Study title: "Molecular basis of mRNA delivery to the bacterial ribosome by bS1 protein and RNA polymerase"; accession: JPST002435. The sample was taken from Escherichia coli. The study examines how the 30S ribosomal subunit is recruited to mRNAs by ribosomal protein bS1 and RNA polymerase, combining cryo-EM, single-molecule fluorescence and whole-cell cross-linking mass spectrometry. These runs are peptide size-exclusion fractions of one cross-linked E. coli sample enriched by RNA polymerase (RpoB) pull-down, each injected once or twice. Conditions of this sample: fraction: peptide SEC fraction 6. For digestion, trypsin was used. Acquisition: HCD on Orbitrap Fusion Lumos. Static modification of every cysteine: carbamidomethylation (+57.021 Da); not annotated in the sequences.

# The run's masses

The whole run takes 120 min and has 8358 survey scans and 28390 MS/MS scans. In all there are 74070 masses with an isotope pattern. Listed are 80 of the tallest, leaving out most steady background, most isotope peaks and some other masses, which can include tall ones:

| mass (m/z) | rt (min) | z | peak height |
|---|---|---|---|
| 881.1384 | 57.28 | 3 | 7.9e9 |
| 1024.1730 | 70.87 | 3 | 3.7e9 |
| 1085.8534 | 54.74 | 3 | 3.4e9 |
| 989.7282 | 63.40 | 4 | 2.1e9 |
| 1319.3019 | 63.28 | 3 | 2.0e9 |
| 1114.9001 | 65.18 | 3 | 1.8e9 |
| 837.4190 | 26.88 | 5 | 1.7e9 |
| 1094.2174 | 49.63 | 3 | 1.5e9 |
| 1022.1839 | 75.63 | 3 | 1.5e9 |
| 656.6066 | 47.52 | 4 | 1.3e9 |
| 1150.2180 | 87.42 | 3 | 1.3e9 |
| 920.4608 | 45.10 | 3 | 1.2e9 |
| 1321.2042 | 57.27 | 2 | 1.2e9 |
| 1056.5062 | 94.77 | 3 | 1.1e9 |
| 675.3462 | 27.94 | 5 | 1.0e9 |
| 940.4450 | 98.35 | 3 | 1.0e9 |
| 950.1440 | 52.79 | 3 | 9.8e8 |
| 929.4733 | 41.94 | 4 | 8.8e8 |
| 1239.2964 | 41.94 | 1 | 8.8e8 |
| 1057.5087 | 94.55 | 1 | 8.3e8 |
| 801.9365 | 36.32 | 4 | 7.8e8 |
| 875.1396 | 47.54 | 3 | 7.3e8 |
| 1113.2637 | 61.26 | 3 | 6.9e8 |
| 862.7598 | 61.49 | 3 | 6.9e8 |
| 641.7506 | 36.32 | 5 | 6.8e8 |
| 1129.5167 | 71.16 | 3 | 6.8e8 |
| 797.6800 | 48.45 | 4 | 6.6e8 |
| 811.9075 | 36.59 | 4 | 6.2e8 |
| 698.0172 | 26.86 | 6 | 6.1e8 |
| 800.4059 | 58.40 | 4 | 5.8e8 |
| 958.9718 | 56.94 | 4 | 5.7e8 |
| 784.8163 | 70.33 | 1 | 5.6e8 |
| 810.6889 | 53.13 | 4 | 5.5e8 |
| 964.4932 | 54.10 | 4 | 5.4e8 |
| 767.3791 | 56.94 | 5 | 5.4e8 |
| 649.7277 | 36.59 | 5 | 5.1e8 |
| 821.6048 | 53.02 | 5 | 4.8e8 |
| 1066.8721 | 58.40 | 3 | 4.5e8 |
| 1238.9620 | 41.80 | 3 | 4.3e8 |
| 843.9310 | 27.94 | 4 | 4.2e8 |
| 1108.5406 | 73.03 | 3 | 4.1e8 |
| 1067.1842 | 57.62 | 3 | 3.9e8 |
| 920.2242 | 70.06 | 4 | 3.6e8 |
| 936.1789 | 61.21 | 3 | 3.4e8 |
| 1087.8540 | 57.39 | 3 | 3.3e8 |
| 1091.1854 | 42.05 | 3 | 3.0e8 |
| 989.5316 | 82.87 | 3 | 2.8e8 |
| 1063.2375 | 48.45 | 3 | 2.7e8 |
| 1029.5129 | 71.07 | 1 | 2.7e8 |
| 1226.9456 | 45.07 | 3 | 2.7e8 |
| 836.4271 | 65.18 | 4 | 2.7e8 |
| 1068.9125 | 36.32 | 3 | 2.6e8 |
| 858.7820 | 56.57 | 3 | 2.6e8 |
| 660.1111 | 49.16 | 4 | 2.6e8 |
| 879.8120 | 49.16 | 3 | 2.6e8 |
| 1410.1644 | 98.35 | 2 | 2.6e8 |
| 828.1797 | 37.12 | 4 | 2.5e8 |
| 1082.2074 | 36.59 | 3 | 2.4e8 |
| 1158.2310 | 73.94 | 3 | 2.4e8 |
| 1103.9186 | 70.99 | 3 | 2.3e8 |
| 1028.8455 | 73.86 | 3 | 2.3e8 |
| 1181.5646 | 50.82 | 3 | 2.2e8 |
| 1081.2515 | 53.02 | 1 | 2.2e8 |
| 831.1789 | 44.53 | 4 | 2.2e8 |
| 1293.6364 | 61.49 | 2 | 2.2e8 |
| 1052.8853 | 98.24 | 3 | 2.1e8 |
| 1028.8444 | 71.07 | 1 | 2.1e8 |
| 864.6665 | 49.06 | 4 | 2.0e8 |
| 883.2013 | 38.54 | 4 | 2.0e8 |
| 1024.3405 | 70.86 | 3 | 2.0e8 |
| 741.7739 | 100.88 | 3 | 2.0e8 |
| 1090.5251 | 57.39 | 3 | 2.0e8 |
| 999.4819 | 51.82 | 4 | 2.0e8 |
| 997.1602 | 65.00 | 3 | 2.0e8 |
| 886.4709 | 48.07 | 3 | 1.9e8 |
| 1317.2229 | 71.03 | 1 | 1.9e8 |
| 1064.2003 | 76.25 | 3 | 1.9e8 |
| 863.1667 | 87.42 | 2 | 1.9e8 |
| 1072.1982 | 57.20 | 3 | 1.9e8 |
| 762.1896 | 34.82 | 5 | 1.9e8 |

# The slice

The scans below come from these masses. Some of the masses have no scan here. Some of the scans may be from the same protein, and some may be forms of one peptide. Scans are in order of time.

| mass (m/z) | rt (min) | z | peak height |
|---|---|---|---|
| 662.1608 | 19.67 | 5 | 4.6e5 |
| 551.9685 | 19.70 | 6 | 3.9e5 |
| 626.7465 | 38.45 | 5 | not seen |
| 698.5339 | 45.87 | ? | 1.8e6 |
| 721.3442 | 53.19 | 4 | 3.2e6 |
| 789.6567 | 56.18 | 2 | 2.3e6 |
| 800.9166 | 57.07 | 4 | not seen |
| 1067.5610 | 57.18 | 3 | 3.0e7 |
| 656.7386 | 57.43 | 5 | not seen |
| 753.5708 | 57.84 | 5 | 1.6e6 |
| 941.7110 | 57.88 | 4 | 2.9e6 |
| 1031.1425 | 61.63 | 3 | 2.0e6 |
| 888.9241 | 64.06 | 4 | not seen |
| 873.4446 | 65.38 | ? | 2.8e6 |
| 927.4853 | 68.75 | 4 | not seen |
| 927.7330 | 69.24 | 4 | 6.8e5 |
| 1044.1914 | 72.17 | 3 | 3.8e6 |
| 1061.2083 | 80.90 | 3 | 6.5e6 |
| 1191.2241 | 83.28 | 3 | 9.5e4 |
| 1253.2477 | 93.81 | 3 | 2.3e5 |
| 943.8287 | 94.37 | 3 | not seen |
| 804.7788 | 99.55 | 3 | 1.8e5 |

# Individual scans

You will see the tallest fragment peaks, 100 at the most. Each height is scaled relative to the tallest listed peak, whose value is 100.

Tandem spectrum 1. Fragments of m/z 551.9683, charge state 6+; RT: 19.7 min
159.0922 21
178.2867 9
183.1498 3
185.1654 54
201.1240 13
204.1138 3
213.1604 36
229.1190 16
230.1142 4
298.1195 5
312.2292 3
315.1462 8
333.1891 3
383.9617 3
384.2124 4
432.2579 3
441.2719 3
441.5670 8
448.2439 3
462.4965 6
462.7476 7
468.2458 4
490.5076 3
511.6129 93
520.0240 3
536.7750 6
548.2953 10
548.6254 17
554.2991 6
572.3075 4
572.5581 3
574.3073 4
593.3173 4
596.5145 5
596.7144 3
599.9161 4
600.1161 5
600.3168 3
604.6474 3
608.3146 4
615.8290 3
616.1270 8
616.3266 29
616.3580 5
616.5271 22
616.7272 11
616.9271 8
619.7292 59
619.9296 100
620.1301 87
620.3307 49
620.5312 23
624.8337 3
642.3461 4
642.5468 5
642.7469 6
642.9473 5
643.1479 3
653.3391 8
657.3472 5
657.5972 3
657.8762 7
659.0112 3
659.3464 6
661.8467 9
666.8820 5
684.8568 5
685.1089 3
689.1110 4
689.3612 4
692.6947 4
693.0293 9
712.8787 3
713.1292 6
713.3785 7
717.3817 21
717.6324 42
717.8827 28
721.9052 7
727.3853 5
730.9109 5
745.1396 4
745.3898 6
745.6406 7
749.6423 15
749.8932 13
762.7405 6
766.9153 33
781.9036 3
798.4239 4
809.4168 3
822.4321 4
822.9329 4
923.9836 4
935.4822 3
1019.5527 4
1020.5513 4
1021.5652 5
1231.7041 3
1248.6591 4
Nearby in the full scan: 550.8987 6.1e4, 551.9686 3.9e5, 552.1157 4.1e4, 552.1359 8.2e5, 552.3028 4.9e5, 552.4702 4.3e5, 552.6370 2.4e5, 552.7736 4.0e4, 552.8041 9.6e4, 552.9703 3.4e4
Peaks accounted for:
333.19 → y3+
432.26 → y4+
727.39 → y7+
798.42 → y8+
935.48 → y9+
468.25 → y9++
536.78 → y10++
593.32 → y11++
661.85 → y12++
441.57 → y12+++
766.92 → y14++
511.61 → y14+++
554.30 → y15+++
923.98 → y16++
616.33 → y16+++
659.01 → y17+++
692.69 → y18+++
762.74 → y20+++
213.16 → b2+
312.23 → b3+
441.27 → b4+
1021.57 → b9+
1231.70 → b11+
616.36 → b11++
666.88 → b12++
730.91 → b13++
653.34 → y12-NH3++
822.43 → y15-NH3++
657.88 → b12-H2O++
721.91 → b13-H2O++
185.17 → a2+
230.11 → internal AAS
159.09 → imm. W
659.35 → y17+++ M+1
693.03 → y18+++ M+1
822.93 → y15-NH3++ M+1
Assignment: VIVELQTHTPLTQWQPLHIHHAASHVTGR (99%)

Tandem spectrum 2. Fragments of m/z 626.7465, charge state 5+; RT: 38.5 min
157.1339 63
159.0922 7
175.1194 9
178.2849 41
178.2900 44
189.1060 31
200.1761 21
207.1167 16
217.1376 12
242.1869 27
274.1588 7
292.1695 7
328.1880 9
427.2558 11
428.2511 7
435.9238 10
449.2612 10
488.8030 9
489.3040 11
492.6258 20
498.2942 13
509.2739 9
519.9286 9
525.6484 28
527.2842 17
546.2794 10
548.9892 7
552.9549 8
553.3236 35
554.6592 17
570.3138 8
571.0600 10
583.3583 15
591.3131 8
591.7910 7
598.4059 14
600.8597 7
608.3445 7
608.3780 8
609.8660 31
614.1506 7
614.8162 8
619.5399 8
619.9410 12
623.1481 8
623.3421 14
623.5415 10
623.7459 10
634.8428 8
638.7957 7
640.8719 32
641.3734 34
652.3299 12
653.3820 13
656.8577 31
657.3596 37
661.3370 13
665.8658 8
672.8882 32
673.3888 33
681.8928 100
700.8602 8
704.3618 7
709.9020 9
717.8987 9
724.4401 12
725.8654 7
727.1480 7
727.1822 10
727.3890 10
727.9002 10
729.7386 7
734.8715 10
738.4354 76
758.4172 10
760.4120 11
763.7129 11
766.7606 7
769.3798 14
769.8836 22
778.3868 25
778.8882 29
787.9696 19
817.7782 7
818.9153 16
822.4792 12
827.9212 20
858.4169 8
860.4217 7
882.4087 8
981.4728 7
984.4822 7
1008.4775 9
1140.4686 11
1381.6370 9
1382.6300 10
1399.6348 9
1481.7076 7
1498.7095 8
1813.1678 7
Peaks accounted for:
175.12 → y1+
274.16 → y4++
661.34 → y5+
760.41 → y6+
665.87 → y11++
656.86 → y11-H2O++
657.36 → y11-NH3++
700.86 → y12-NH3++
623.15 → prec-NH3^5
159.09 → imm. W
Assignment: GAGLVVTGTALSGEVKVGDSLWLTGVNKPM[+15.9949]R isolated at M+1 (40%)

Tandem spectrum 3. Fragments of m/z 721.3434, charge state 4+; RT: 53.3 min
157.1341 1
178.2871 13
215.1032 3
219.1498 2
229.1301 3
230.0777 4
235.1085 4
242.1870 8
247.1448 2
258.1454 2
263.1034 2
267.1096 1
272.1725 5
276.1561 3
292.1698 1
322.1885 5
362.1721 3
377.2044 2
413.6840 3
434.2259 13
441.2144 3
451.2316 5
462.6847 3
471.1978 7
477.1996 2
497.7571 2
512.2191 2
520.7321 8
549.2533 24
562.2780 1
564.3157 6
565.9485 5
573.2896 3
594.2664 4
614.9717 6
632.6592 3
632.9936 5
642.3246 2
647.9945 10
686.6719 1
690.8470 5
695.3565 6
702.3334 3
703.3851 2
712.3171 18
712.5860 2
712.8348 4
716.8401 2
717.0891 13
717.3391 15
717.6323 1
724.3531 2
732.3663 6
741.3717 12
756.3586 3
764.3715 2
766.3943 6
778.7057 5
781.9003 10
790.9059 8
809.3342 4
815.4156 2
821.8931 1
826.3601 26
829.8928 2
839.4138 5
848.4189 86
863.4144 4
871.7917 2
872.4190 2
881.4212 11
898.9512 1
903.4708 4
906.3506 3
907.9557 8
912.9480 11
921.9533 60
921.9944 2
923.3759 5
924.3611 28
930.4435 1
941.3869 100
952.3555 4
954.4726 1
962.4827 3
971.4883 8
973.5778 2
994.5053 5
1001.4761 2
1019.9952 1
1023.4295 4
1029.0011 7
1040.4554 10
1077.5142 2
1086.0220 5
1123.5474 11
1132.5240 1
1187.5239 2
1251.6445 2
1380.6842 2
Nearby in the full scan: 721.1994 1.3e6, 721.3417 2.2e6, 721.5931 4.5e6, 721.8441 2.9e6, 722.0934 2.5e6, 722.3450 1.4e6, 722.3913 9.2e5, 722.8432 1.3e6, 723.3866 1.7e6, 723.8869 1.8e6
Peaks accounted for:
276.16 → y2+
377.20 → y3+
434.23 → y4+
549.25 → y5+
712.32 → y6+
826.36 → y7+
413.68 → y7++
941.39 → y8+
471.20 → y8++
1040.46 → y9+
520.73 → y9++
1187.52 → y10+
594.27 → y10++
1001.48 → y17++
322.19 → b3+
451.23 → b4+
564.32 → b5+
695.36 → b6+
766.39 → b7+
881.42 → b8+
441.21 → b8++
994.51 → b9+
497.76 → b9++
1123.55 → b10+
562.28 → b10++
1251.64 → b11+
1380.68 → b12+
690.85 → b12++
741.37 → b13++
790.91 → b14++
848.42 → b15++
565.95 → b15+++
921.95 → b16++
614.97 → b16+++
971.49 → b17++
647.99 → b17+++
1029.00 → b18++
1086.02 → b19++
724.35 → b19+++
778.71 → b20+++
258.15 → y2-H2O+
809.33 → y7-NH3+
923.38 → y8-H2O+
924.36 → y8-NH3+
462.68 → y8-NH3++
1023.43 → y9-NH3+
512.22 → y9-NH3++
863.41 → b8-H2O+
732.37 → b13-H2O++
781.90 → b14-H2O++
839.41 → b15-H2O++
912.95 → b16-H2O++
962.48 → b17-H2O++
1020.00 → b18-H2O++
1077.51 → b19-NH3++
157.13 → a2+
716.84 → prec-H2O++++
717.09 → prec-NH3++++
215.10 → internal VD
219.15 → internal FV-CO
230.08 → internal DN
235.11 → internal DF-CO
247.14 → internal FV
263.10 → internal DF
267.11 → internal HE
362.17 → internal VDF
477.20 → internal DFVD
717.34 → prec-NH3++++ M+1
Assignment: IAHELMADLEKETVDFVDNYDGTEK (99%)

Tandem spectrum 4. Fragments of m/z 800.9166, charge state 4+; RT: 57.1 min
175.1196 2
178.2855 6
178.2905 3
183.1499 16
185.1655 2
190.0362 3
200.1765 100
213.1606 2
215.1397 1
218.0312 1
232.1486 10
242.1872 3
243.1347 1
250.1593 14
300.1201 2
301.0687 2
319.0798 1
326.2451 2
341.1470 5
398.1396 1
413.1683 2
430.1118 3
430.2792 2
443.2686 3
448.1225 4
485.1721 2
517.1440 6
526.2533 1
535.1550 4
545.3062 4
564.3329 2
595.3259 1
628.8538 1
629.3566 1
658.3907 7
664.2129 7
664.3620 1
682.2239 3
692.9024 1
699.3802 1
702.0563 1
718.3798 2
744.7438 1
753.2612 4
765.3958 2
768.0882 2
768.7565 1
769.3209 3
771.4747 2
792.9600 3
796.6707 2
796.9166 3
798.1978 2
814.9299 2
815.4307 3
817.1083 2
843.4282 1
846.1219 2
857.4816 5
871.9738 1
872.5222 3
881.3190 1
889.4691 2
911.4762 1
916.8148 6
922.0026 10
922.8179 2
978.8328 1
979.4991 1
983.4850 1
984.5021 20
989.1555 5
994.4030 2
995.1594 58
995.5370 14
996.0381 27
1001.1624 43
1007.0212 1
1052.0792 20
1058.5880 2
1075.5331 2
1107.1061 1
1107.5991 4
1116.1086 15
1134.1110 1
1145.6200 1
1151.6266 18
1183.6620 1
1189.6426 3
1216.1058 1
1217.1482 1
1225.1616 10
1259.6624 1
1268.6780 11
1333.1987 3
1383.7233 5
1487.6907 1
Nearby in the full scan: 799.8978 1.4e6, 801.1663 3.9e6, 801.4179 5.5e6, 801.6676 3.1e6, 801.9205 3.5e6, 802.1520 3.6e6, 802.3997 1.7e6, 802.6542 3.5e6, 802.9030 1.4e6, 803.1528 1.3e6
Peaks accounted for:
175.12 → y1+
430.28 → y4+
545.31 → y5+
658.39 → y6+
771.47 → y7+
872.52 → y8+
1058.59 → y10+
1145.62 → y11+
1259.66 → y12+
871.97 → y17++
213.16 → b2+
326.25 → b3+
1189.64 → b10+
595.33 → b10++
765.40 → b14++
814.93 → b15++
1268.68 → b11-H2O+
1383.72 → b12-H2O+
185.17 → a2+
796.67 → prec-NH3++++
796.92 → prec-NH3++++ M+1
815.43 → b15++ M+1
Assignment: IVILPHQDLCPDGAVLEANSGETILDAALR (90%)

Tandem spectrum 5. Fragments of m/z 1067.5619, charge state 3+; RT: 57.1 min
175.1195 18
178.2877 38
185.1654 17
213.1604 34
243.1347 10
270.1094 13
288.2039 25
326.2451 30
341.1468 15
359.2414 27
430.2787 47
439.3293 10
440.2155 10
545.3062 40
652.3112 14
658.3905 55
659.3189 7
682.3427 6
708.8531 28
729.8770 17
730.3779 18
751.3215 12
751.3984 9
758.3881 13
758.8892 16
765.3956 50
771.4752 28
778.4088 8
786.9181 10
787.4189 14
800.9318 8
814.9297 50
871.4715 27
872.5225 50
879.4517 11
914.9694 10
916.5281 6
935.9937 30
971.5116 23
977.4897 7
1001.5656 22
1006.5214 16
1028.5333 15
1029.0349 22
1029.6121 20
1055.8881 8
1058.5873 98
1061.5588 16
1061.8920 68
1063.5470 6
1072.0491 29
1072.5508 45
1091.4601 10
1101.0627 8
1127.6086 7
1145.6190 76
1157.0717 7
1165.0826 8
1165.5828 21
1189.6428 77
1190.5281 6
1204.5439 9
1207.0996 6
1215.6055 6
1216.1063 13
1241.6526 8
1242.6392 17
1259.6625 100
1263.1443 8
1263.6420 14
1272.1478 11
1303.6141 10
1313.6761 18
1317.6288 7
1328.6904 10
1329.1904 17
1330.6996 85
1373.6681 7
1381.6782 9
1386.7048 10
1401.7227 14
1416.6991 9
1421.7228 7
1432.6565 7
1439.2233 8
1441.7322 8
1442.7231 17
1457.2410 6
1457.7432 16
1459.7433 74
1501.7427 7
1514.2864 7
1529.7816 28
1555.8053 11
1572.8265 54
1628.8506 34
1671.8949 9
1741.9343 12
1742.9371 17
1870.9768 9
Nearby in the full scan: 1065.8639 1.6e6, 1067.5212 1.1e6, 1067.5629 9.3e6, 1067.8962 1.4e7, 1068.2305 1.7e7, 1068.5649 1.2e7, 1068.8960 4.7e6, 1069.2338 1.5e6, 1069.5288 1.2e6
The same neutral mass as scan 4, at another charge and at about the same time. The peaks in common include scan 4's y4+, y5+, y6+, y7+, y8+, y10+, y11+ and y12+.
Peaks accounted for:
175.12 → y1+
288.20 → y2+
359.24 → y3+
430.28 → y4+
545.31 → y5+
658.39 → y6+
771.48 → y7+
872.52 → y8+
1001.57 → y9+
1058.59 → y10+
1145.62 → y11+
1259.66 → y12+
1330.70 → y13+
1459.74 → y14+
730.38 → y14++
1572.83 → y15+
786.92 → y15++
1671.89 → y16+
1742.94 → y17+
1006.52 → y20++
1381.68 → y26++
213.16 → b2+
326.25 → b3+
439.33 → b4+
916.53 → b8+
1029.61 → b9+
1189.64 → b10+
1401.72 → b12+
729.88 → b13++
1529.78 → b14+
765.40 → b14++
1628.85 → b15+
814.93 → b15++
1741.93 → b16+
871.47 → b16++
1870.98 → b17+
935.99 → b17++
971.51 → b18++
1028.53 → b19++
1072.05 → b20++
1165.08 → b22++
1215.61 → b23++
1272.15 → b24++
1328.69 → b25++
1421.72 → b27++
1457.24 → b28++
1127.61 → y11-H2O+
1241.65 → y12-H2O+
1242.64 → y12-NH3+
1313.68 → y13-NH3+
1442.72 → y14-NH3+
1555.81 → y15-NH3+
778.41 → y15-NH3++
1207.10 → b23-NH3++
1263.14 → b24-H2O++
1263.64 → b24-NH3++
185.17 → a2+
1061.56 → prec-H2O+++
1061.89 → prec-NH3+++
243.13 → internal LE
270.11 → internal PDG
341.15 → internal PDGA
440.22 → internal PDGAV
751.32 → internal PHQDLC
787.42 → y15++ M+1
1029.03 → b19++ M+1
1072.55 → b20++ M+1
1165.58 → b22++ M+1
1216.11 → b23++ M+1
1329.19 → b25++ M+1
1457.74 → b28++ M+1
Assignment: IVILPHQDLCPDGAVLEANSGETILDAALR (99%)

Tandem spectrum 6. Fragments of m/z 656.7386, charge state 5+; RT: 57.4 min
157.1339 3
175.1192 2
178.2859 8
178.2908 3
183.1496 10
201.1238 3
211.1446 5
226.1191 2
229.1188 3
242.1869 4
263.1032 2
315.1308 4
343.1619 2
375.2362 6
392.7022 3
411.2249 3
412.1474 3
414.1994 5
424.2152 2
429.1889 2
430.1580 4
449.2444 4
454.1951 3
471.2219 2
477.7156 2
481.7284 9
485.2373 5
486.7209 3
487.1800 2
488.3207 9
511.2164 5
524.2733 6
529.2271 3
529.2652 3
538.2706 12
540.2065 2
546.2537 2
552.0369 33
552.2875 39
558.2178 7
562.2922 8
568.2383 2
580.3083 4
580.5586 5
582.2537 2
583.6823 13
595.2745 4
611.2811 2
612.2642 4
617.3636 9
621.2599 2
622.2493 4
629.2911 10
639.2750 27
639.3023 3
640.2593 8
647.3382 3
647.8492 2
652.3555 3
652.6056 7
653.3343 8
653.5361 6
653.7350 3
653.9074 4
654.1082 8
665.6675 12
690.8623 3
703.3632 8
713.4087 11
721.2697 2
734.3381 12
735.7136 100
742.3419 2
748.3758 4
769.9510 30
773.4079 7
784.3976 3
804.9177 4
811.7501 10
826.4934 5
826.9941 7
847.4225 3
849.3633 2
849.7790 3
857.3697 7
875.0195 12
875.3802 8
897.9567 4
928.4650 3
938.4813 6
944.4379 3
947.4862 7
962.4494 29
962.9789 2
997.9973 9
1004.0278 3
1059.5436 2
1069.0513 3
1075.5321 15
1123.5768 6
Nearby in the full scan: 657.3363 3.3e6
Peaks accounted for:
175.12 → y1+
647.34 → y5+
784.40 → y6+
392.70 → y6++
449.24 → y7++
1123.58 → y9+
562.29 → y9++
690.86 → y11++
748.38 → y12++
804.92 → y13++
897.96 → y14++
998.00 → y16++
665.67 → y16+++
703.36 → y17+++
735.71 → y18+++
773.41 → y19+++
811.75 → y20+++
242.19 → b2+
734.34 → b6+
847.42 → b7+
424.22 → b7++
962.45 → b8+
481.73 → b8++
1075.53 → b9+
538.27 → b9++
944.44 → b8-H2O+
529.27 → b9-H2O++
653.33 → prec-NH3^5
411.22 → internal PIAE
653.54 → prec-NH3^5 M+1
653.74 → prec-NH3^5 M+2
Assignment: LKN[+0.9840]DFDLDLPIAEWLDKEPELHEETLR (95%)

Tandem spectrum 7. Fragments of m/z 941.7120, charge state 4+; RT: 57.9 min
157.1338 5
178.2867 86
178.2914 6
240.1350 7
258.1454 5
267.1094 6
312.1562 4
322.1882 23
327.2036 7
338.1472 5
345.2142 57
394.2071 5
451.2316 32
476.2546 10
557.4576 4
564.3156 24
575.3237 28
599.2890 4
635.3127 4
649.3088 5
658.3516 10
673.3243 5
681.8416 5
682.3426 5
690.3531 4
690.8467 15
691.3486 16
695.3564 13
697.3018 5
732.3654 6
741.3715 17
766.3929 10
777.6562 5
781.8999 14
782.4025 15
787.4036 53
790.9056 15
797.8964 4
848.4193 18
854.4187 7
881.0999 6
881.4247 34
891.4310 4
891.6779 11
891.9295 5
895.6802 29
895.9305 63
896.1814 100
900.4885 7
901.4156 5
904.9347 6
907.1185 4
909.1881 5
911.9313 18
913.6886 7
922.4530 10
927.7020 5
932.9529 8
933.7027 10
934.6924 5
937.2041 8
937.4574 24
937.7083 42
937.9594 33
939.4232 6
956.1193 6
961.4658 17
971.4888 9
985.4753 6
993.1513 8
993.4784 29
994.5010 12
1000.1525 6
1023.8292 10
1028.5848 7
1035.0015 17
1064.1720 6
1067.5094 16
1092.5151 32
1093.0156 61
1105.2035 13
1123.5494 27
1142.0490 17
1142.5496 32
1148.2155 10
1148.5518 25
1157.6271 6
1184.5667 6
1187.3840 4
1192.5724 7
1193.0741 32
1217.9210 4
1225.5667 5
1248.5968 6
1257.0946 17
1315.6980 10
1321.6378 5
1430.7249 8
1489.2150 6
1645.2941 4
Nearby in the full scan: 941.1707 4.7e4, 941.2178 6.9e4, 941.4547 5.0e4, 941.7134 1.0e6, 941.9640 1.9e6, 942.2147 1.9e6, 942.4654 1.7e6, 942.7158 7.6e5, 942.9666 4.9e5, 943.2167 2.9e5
Against scan 3, this peptide measures about 881.47 Da heavier. Recurring here: scan 3's b8+, b9+, b10+, b12++, b13++, b14++, b15++ and b17++. Moved by the same mass, divided by the ion's charge: that scan's y2+ to 1157.63 (y10+ here), y4+ to 1315.70 (y12+ here), y5+ to 1430.72 (y13+ here), y7++ to 854.42 (y15++ here), y8++ to 911.93 (y16++ here).
Peaks accounted for:
345.21 → y3+
476.25 → y4+
575.32 → y5+
690.35 → y6+
787.40 → y7+
394.21 → y7++
900.49 → y8+
1028.58 → y9+
1157.63 → y10+
1315.70 → y12+
658.35 → y12++
1430.72 → y13+
854.42 → y15++
911.93 → y16++
961.47 → y17++
1035.00 → y18++
1092.52 → y19++
1142.05 → y20++
1192.57 → y21++
1257.09 → y22++
881.10 → y23+++
1000.15 → y26+++
1023.83 → y27+++
1067.51 → y28+++
1105.20 → y29+++
1148.22 → y30+++
895.68 → y31++++
322.19 → b3+
451.23 → b4+
564.32 → b5+
695.36 → b6+
766.39 → b7+
881.42 → b8+
994.50 → b9+
1123.55 → b10+
690.85 → b12++
741.37 → b13++
790.91 → b14++
848.42 → b15++
971.49 → b17++
1489.22 → b26++
993.15 → b26+++
327.20 → y3-H2O+
673.32 → y6-NH3+
681.84 → b12-H2O++
732.37 → b13-H2O++
781.90 → b14-H2O++
157.13 → a2+
937.20 → prec-H2O++++
937.46 → prec-NH3++++
240.14 → internal EK-H2O
258.15 → internal EK
267.11 → internal HE
312.16 → internal PDV
338.15 → internal AHE
682.34 → b12-H2O++ M+1
691.35 → b12++ M+1
782.40 → b14-H2O++ M+1
895.93 → y31++++ M+1
896.18 → y31++++ M+2
937.71 → prec-NH3++++ M+1
937.96 → prec-NH3++++ M+2
1093.02 → y19++ M+1
1142.55 → y20++ M+1
1148.55 → y30+++ M+1
Assignment: IAHELMADLEKETVDFVDNYDGTEKIPDVMPTK (99%)

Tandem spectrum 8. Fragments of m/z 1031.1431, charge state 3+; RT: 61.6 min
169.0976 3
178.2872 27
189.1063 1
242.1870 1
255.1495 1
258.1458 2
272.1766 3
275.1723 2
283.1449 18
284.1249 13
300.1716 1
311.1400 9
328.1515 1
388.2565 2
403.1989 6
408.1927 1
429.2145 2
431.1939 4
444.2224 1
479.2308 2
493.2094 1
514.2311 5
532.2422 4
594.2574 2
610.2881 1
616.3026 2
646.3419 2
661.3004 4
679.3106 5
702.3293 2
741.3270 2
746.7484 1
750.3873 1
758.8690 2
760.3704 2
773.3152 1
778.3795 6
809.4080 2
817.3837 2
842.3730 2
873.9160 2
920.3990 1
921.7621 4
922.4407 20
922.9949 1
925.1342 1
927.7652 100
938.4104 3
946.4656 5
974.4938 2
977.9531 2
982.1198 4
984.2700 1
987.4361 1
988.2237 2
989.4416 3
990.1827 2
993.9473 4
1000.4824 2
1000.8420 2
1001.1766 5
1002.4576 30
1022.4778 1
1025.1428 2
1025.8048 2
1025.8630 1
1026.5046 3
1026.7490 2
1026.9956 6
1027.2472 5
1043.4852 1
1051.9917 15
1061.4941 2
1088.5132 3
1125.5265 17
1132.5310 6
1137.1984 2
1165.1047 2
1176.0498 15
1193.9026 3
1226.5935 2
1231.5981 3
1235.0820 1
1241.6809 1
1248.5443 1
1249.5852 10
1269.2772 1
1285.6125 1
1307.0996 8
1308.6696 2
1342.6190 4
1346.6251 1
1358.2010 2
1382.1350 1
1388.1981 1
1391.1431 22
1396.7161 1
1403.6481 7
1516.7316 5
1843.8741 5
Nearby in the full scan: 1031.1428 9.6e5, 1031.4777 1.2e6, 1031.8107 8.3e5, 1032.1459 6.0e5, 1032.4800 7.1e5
Peaks accounted for:
275.17 → y2+
388.26 → y3+
646.34 → y5+
809.41 → y6+
946.47 → y7+
1061.49 → y8+
1132.53 → y9+
1231.60 → y10+
616.30 → y10++
1346.63 → y11+
1403.65 → y12+
702.33 → y12++
1516.73 → y13+
758.87 → y13++
873.92 → y15++
1843.87 → y16+
922.44 → y16++
1002.46 → y17++
1051.99 → y18++
1125.53 → y19++
1176.05 → y20++
1249.59 → y21++
1307.10 → y22++
1342.62 → y23++
1391.14 → y24++
927.77 → y24+++
982.12 → y25+++
311.14 → b2+
408.19 → b3+
479.23 → b4+
594.26 → b5+
741.33 → b6+
842.37 → b7+
989.44 → b8+
1088.51 → b9+
1248.54 → b10+
258.15 → y2-NH3+
1043.49 → y8-H2O+
993.95 → y17-NH3++
1382.14 → y24-H2O++
283.14 → a2+
1025.14 → prec-H2O+++
169.10 → internal PA
284.12 → internal PAD
328.15 → internal PTE
431.19 → internal PADF
532.24 → internal PADFT
679.31 → internal PADFTF
Assignment: FYPADFTFVCPTELGDVADHYEELQK (99%)

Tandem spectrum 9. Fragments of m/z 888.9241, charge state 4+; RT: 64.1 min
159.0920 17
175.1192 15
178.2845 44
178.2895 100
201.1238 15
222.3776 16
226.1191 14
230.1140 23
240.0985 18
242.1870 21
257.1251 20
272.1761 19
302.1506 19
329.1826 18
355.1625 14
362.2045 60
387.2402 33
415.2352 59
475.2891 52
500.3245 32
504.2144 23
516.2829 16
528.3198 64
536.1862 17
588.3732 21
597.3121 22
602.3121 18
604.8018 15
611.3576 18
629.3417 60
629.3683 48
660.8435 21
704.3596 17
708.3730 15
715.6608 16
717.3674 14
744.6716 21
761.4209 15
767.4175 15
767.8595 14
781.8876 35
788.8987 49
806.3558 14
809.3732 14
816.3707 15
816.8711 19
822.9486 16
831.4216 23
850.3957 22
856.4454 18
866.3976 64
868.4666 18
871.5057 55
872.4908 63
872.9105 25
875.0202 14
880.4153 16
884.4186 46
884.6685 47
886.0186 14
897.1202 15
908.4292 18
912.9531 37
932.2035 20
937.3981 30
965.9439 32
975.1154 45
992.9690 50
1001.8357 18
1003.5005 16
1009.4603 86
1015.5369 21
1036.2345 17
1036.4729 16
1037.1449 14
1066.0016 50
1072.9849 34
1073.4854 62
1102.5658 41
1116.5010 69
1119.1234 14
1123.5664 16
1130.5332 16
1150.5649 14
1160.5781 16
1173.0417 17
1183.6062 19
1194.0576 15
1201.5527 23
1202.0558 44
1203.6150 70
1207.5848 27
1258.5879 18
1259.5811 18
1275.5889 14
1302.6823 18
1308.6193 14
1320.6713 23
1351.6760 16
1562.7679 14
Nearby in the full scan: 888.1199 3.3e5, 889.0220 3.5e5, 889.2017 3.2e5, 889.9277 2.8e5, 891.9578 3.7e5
Peaks accounted for:
175.12 → y1+
597.31 → y5+
767.42 → y7+
868.47 → y8+
1015.54 → y9+
1102.57 → y10+
1203.62 → y11+
602.31 → y11++
1302.68 → y12+
717.37 → y13++
1562.77 → y14+
781.89 → y14++
831.42 → y15++
912.95 → y16++
992.97 → y17++
1072.98 → y18++
715.66 → y18+++
1116.50 → y19++
744.67 → y19+++
1173.04 → y20++
1201.55 → y21++
850.40 → y22+++
975.12 → y25+++
1037.14 → y26+++
629.34 → b5+
1003.50 → b8+
1150.56 → b9+
1207.58 → b10+
1320.67 → b11+
660.84 → b11++
704.36 → b12++
226.12 → b2-NH3+
884.42 → prec-NH3++++
159.09 → imm. W
884.67 → prec-NH3++++ M+1
1073.49 → y18++ M+1
1202.06 → y21++ M+1
Assignment: KNSIWPYNFGLSCCYVEMVTSFTAVHDVAR isolated at M+1 (99%)

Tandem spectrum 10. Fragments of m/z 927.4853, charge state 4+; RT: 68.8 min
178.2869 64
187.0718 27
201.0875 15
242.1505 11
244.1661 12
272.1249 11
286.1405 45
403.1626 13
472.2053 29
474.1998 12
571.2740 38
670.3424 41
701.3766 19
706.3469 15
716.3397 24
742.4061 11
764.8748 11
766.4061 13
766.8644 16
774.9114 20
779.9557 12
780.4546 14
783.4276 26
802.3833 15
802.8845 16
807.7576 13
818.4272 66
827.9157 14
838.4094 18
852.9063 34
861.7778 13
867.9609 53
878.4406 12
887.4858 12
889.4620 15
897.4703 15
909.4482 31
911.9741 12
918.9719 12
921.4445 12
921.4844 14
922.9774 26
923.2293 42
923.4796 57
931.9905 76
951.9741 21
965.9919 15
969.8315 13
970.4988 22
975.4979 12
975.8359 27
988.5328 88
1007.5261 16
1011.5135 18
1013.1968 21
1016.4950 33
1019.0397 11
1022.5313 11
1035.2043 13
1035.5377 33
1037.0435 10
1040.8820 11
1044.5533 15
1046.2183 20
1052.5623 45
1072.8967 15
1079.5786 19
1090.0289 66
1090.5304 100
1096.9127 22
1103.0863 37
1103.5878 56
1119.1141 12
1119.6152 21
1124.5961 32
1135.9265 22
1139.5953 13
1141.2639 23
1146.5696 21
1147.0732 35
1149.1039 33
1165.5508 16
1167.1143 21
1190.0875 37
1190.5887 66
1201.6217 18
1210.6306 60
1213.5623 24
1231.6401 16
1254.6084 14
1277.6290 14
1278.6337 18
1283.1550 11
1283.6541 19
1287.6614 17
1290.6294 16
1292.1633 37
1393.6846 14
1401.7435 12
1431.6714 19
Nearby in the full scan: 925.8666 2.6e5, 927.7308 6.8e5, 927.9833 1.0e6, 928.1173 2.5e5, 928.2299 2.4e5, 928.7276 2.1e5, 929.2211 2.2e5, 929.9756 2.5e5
Peaks accounted for:
244.17 → y2+
887.49 → y8+
1231.64 → y11+
1401.74 → y13+
701.38 → y13++
774.91 → y14++
818.43 → y15++
867.96 → y16++
931.99 → y17++
988.53 → y18++
1052.56 → y19++
1103.09 → y20++
1167.11 → y21++
1210.63 → y22++
1292.16 → y23++
861.78 → y23+++
975.50 → y26+++
1013.20 → y27+++
1046.22 → y28+++
1141.26 → y31+++
187.07 → b2+
286.14 → b3+
472.21 → b5+
571.27 → b6+
670.34 → b7+
783.43 → b8+
897.47 → b9+
1011.51 → b10+
1124.60 → b11+
1287.66 → b12+
923.48 → y17-NH3++
1201.62 → y22-H2O++
1283.16 → y23-H2O++
1283.65 → y23-NH3++
922.98 → prec-H2O++++
923.23 → prec-NH3++++
242.15 → internal QL
975.84 → y26+++ M+1
1103.59 → y20++ M+1
Assignment: DAVGEVVLNNLYSQTQLQVSFGINMVALHHGQPK (99%)

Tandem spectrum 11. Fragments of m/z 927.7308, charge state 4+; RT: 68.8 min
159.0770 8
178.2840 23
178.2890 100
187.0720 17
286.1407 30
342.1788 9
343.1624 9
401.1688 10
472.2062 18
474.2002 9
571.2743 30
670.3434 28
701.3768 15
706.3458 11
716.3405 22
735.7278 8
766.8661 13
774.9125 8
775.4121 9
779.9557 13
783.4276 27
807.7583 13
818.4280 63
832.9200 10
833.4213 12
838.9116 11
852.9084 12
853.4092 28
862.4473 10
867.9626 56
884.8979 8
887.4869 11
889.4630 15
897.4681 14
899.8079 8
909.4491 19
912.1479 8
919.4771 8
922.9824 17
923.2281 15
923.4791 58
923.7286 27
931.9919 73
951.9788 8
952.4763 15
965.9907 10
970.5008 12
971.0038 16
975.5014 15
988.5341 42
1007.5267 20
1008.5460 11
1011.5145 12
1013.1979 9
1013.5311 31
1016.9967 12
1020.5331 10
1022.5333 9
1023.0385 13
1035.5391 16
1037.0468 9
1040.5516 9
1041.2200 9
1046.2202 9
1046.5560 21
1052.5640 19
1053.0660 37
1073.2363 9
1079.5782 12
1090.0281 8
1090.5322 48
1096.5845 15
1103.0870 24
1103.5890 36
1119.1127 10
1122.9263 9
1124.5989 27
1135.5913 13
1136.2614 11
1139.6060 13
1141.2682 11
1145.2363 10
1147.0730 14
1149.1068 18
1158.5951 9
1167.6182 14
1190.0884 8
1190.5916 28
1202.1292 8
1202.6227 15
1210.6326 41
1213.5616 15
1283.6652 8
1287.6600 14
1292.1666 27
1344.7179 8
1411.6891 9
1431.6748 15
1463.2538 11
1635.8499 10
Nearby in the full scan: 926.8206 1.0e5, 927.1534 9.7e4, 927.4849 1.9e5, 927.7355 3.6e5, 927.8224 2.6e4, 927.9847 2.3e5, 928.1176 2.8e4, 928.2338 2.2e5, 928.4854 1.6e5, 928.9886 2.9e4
Peaks accounted for:
887.49 → y8+
1344.72 → y12+
701.38 → y13++
774.91 → y14++
1635.85 → y15+
818.43 → y15++
867.96 → y16++
931.99 → y17++
988.53 → y18++
1052.56 → y19++
1103.09 → y20++
735.73 → y20+++
1210.63 → y22++
1292.17 → y23++
975.50 → y26+++
1013.20 → y27+++
1046.22 → y28+++
1141.27 → y31+++
187.07 → b2+
286.14 → b3+
343.16 → b4+
472.21 → b5+
571.27 → b6+
670.34 → b7+
783.43 → b8+
897.47 → b9+
1011.51 → b10+
1124.60 → b11+
1287.66 → b12+
923.48 → y17-NH3++
1158.60 → y21-NH3++
1202.13 → y22-NH3++
159.08 → a2+
922.98 → prec-H2O++++
923.23 → prec-NH3++++
342.18 → internal LNN
775.41 → y14++ M+1
1013.53 → y27+++ M+1
1046.56 → y28+++ M+1
1053.07 → y19++ M+1
1103.59 → y20++ M+1
1202.62 → y22-NH3++ M+1
Assignment: DAVGEVVLNNLYSQTQLQVSFGINMVALHHGQPK isolated at M+1 (90%)

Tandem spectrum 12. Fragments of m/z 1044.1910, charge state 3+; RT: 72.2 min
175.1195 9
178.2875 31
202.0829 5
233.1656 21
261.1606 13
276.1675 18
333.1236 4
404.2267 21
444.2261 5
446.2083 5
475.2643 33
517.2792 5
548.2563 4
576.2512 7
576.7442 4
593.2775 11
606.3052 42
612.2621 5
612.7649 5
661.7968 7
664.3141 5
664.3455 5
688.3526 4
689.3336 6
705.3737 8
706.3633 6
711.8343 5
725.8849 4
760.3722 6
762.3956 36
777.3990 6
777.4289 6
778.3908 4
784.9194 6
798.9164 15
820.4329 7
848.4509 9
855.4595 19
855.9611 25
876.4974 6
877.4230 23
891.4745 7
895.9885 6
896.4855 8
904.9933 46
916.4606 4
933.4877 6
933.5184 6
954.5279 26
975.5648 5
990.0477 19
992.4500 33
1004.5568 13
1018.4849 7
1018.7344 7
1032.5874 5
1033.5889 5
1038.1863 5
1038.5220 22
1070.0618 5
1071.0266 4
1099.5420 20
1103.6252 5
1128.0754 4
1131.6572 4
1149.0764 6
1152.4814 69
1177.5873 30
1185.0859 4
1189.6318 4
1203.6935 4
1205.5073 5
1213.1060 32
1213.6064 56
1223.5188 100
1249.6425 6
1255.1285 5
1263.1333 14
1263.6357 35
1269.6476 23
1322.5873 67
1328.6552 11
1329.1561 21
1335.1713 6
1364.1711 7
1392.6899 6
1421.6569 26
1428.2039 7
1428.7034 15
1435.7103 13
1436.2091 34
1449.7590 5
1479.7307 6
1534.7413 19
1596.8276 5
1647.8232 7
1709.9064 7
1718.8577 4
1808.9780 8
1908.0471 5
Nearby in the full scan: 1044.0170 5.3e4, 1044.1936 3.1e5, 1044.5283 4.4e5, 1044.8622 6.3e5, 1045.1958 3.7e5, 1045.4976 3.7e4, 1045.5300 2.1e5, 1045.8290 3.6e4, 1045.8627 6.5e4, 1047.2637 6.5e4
Peaks accounted for:
175.12 → y1+
276.17 → y2+
404.23 → y3+
475.26 → y4+
606.31 → y5+
705.37 → y6+
762.40 → y7+
877.42 → y8+
992.45 → y9+
1152.48 → y10+
576.74 → y10++
1223.52 → y11+
612.26 → y11++
1322.59 → y12+
661.80 → y12++
1421.66 → y13+
1534.74 → y14+
1647.82 → y15+
1718.86 → y16+
1071.03 → y20++
1099.54 → y21++
1149.08 → y22++
1177.59 → y23++
1213.11 → y24++
1269.65 → y25++
1335.17 → y26++
1435.71 → y28++
261.16 → b2+
593.28 → b5+
706.36 → b6+
777.40 → b7+
933.49 → b9+
1596.83 → b16+
798.92 → b16++
1709.91 → b17+
855.46 → b17++
1808.98 → b18+
904.99 → b18++
1908.05 → b19+
954.53 → b19++
990.05 → b20++
1070.06 → b21++
1185.09 → b23++
1213.61 → b24++
1263.13 → b25++
1328.66 → b26++
1364.17 → b27++
1428.20 → b28++
1205.51 → y11-H2O+
444.23 → b4-H2O+
576.25 → b5-NH3+
688.35 → b6-H2O+
689.33 → b6-NH3+
760.37 → b7-NH3+
916.46 → b9-NH3+
895.99 → b18-H2O++
896.49 → b18-NH3++
233.17 → a2+
1038.19 → prec-H2O+++
1038.52 → prec-NH3+++
202.08 → internal SN
333.12 → internal SNM
446.21 → internal LSNM
612.76 → y11++ M+1
855.96 → b17++ M+1
1263.64 → b25++ M+1
1329.16 → b26++ M+1
1428.70 → b28++ M+1
1436.21 → y28++ M+1
Assignment: FLSNMLAGVGGIDHALLVVACDDGVMAQTR (99%)

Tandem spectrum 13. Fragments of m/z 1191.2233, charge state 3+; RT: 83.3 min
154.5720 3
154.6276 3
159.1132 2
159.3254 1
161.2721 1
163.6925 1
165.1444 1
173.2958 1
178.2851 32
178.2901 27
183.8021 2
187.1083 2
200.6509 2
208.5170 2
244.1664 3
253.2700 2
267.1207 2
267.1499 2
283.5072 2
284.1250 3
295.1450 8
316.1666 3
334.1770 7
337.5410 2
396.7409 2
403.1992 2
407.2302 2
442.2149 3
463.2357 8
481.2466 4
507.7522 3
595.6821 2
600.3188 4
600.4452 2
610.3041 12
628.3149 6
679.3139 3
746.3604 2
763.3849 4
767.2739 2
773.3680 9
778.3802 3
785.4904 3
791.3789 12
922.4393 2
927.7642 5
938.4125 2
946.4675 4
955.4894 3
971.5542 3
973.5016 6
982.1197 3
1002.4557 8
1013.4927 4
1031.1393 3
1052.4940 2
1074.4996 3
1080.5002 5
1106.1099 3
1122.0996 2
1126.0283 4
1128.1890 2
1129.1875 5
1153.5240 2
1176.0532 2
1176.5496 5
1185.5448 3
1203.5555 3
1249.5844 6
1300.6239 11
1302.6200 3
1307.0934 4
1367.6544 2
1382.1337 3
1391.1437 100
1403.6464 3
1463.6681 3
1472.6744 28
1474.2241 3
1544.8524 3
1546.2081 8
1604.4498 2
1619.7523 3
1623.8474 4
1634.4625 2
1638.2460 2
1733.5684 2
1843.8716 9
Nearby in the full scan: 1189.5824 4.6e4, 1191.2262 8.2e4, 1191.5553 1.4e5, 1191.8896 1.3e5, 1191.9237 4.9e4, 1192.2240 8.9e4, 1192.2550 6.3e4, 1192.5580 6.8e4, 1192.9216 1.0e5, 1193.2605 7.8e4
Against scan 8, this peptide measures about 480.24 Da heavier. Recurring here: scan 8's y12+, y16+, y16++, y17++, y20++, y21++, y22++ and y24++. Moved by the same mass: that scan's b2+ to 791.38 (b6+ here), b5+ to 1074.50 (b9+ here).
Peaks accounted for:
946.47 → y7+
1403.65 → y12+
1843.87 → y16+
922.44 → y16++
1002.46 → y17++
1176.05 → y20++
1249.58 → y21++
1307.09 → y22++
1391.14 → y24++
1472.67 → y25++
1546.21 → y26++
1619.75 → y27++
1129.19 → y28+++
187.11 → b2+
334.18 → b3+
481.25 → b4+
628.31 → b5+
791.38 → b6+
1074.50 → b9+
1382.13 → b24++
1463.67 → b25++
316.17 → b3-H2O+
463.24 → b4-H2O+
610.30 → b5-H2O+
773.37 → b6-H2O+
1203.56 → b10-H2O+
159.11 → a2+
600.32 → a5+
763.38 → a6+
1185.54 → prec-NH3+++
267.15 → internal FF-CO
284.13 → internal PAD
295.15 → internal FF
442.21 → internal FFF
679.31 → internal PADFTF
1176.55 → y20++ M+1
Assignment: SVFFFYPADFTFVCPTELGDVADHYEELQK (90%)

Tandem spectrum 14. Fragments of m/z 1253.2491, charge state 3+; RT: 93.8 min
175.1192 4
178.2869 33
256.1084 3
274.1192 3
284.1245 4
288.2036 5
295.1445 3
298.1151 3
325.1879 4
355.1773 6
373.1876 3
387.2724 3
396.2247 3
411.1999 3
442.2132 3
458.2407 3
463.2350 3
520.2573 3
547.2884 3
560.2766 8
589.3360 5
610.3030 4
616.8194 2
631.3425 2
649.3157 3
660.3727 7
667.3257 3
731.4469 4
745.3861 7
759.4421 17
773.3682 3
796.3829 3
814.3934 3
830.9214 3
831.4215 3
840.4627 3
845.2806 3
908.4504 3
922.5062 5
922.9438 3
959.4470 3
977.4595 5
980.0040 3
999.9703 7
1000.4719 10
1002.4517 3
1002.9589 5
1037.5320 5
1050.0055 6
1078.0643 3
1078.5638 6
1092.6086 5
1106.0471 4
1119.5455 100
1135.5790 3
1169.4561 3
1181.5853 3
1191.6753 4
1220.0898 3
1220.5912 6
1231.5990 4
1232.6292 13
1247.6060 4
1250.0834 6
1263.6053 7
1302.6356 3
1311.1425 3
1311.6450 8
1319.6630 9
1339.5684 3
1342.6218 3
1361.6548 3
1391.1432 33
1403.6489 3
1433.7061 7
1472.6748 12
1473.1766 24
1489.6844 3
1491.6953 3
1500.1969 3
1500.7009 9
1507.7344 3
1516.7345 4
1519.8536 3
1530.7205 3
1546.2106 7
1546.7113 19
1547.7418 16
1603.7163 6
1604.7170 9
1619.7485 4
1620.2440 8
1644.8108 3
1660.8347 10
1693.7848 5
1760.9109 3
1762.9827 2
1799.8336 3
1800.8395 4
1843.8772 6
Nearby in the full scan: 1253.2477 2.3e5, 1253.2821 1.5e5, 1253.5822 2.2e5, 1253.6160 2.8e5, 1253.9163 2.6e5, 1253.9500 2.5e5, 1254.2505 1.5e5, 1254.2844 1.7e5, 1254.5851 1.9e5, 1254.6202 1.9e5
Compared with scan 13, this peptide measures about 186.08 Da heavier. Shared peaks include scan 13's y12+, y16+, y17++, y24++, y25++, y26++ and y27++. Shifted by that mass: that scan's b2+ to 373.19 (b3+ here), b3+ to 520.26 (b4+ here), b4+ to 667.33 (b5+ here), b5+ to 814.39 (b6+ here), b6+ to 977.46 (b7+ here).
Peaks accounted for:
1231.60 → y10+
1403.65 → y12+
1516.73 → y13+
1843.88 → y16+
1002.45 → y17++
1342.62 → y23++
1391.14 → y24++
1472.67 → y25++
1546.21 → y26++
1619.75 → y27++
274.12 → b2+
373.19 → b3+
520.26 → b4+
667.33 → b5+
814.39 → b6+
977.46 → b7+
256.11 → b2-H2O+
355.18 → b3-H2O+
649.32 → b5-H2O+
796.38 → b6-H2O+
959.45 → b7-H2O+
1002.96 → y17++ M+1
1473.18 → y25++ M+1
1546.71 → y26++ M+1
1620.24 → y27++ M+1
Assignment: WSVFFFYPADFTFVCPTELGDVADHYEELQK (90%)
Probably co-isolated: AGISFLAVYDGSCFDPVQAVINNSLPNYNEDVLR (3+, m/z 1253.28): y1+ 175.12, y2+ 288.20, y3+ 387.27, b6+ 589.34, y5+ 631.34, b7+ 660.37, y6+ 745.39, b8+ 759.44, y7+ 908.45, b9+ 922.51, b10+ 1037.53, y9+ 1119.55, b12+ 1181.59, y10+ 1232.63, y11+ 1319.66, y12+ 1433.71, y13+ 1547.74, b15+ 1603.72, y14+ 1660.83, b17+ 1799.83

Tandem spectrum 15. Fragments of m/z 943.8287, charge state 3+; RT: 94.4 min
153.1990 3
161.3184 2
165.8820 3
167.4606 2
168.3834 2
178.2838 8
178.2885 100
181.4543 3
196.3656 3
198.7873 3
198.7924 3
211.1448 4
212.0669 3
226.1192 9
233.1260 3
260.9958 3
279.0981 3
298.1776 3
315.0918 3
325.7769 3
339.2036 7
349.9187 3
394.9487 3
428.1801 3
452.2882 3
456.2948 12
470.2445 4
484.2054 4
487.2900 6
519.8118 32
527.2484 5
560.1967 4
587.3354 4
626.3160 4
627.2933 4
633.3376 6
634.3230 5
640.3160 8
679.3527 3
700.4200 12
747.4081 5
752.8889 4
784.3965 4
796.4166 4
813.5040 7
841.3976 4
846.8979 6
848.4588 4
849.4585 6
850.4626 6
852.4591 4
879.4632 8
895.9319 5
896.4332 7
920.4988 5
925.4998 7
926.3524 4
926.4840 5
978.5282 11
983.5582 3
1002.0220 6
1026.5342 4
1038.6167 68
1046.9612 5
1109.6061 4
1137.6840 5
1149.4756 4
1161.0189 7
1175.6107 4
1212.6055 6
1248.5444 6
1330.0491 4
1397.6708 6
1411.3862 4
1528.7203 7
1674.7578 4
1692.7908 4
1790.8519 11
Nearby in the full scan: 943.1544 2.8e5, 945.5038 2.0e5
Peaks accounted for:
456.29 → y4+
587.34 → y5+
700.42 → y6+
813.50 → y7+
1038.62 → y9+
519.81 → y9++
1137.68 → y10+
1397.67 → b13+
1528.72 → b14+
1790.85 → b16+
298.18 → b3-H2O+
1674.76 → b15-NH3+
339.20 → internal PQI
452.29 → internal PQIL
Assignment: TTLLNPYFGEFGGMYVPQILMPALR isolated at M+1 (90%)

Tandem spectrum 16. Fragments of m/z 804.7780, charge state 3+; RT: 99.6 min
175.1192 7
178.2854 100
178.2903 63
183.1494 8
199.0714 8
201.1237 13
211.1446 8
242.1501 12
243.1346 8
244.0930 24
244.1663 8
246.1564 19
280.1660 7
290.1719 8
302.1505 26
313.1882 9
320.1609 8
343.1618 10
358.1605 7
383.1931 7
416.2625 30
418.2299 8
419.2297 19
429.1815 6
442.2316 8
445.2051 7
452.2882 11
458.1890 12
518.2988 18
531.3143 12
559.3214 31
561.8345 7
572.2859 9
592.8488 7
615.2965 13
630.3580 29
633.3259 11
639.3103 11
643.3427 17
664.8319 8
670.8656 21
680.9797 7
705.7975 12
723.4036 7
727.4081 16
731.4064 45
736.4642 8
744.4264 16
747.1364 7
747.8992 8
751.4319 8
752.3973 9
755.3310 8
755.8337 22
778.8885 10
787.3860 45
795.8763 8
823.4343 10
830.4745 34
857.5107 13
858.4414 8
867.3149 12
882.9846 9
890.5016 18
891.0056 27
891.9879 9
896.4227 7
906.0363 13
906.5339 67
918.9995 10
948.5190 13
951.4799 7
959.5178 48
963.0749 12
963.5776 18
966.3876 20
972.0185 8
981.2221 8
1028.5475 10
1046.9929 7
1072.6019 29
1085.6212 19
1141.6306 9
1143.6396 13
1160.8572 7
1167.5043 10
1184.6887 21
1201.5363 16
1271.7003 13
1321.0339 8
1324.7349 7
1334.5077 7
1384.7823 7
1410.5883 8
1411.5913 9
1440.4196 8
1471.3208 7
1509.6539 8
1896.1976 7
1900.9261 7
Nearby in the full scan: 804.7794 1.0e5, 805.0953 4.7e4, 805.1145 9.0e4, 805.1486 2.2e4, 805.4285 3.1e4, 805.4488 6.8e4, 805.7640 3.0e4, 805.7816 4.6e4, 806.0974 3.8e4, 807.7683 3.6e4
Peaks accounted for:
246.16 → y2+
416.26 → y4+
559.32 → y5+
280.17 → y5++
630.36 → y6+
731.41 → y7+
830.47 → y8+
959.52 → y9+
1072.60 → y10+
1143.64 → y11+
1271.70 → y12+
1384.78 → y13+
890.50 → y17++
320.16 → b3+
419.23 → b4+
518.30 → b5+
633.33 → b6+
858.44 → b8+
1028.55 → b10+
1141.63 → b11+
302.15 → b3-H2O+
313.19 → internal IQA
442.23 → internal QAIE
891.01 → y17++ M+1
Assignment: ATFVVDPQGIIQAIEVTAE[+14.0157]GIGR[+14.0157] (90%)

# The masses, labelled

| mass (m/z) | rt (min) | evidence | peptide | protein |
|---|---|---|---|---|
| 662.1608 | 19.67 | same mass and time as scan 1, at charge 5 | VIVELQTHTPLTQWQPLHIHHAASHVTGR | selB |
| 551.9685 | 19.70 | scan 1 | VIVELQTHTPLTQWQPLHIHHAASHVTGR | selB |
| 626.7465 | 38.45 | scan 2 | GAGLVVTGTALSGEVKVGDSLWLTGVNKPM[+15.9949]R isolated at M+1 (only a guess) | selB, if the peptide is right |
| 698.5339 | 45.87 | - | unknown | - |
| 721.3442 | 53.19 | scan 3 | IAHELMADLEKETVDFVDNYDGTEK | gyrA |
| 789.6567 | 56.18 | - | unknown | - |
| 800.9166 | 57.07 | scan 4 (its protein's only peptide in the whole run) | IVILPHQDLCPDGAVLEANSGETILDAALR | fdx (rests on one peptide) |
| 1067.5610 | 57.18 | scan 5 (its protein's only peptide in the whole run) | IVILPHQDLCPDGAVLEANSGETILDAALR | fdx (rests on one peptide) |
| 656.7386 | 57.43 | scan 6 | LKN[+0.9840]DFDLDLPIAEWLDKEPELHEETLR | secA |
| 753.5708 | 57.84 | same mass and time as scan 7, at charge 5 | IAHELMADLEKETVDFVDNYDGTEKIPDVMPTK | gyrA |
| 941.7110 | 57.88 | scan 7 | IAHELMADLEKETVDFVDNYDGTEKIPDVMPTK | gyrA |
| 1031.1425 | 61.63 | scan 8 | FYPADFTFVCPTELGDVADHYEELQK | ahpC |
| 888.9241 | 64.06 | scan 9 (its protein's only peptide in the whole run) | KNSIWPYNFGLSCCYVEMVTSFTAVHDVAR isolated at M+1 | nuoB (rests on one peptide) |
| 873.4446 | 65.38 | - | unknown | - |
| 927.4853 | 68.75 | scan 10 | DAVGEVVLNNLYSQTQLQVSFGINMVALHHGQPK | gyrA |
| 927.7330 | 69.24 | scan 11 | DAVGEVVLNNLYSQTQLQVSFGINMVALHHGQPK isolated at M+1 | gyrA |
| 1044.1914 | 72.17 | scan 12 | FLSNMLAGVGGIDHALLVVACDDGVMAQTR | selB |
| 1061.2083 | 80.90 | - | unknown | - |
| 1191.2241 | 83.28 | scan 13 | SVFFFYPADFTFVCPTELGDVADHYEELQK | ahpC |
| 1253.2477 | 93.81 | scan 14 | WSVFFFYPADFTFVCPTELGDVADHYEELQK | ahpC |
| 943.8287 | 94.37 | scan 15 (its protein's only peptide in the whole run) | TTLLNPYFGEFGGMYVPQILMPALR isolated at M+1 | trpB (rests on one peptide) |
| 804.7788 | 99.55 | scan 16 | ATFVVDPQGIIQAIEVTAE[+14.0157]GIGR[+14.0157] | ahpC |

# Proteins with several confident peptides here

- Scans 1 and 12: 2 peptides of Selenocysteine-specific elongation factor (selB, P14081). These scans cover residues 64-93 and 268-296 of its 614 residues. Scan 2 may belong here too.
- Scans 3, 7, 10 and 11: 3 peptides of DNA gyrase subunit A (gyrA, P0AES4). These scans cover residues 130-162 and 310-343 of its 875 residues.
- Scans 8, 13, 14 and 16: 4 peptides of Alkyl hydroperoxide reductase C (ahpC, P0AE10). These scans cover residues 33-63 and 121-143 of its 187 residues.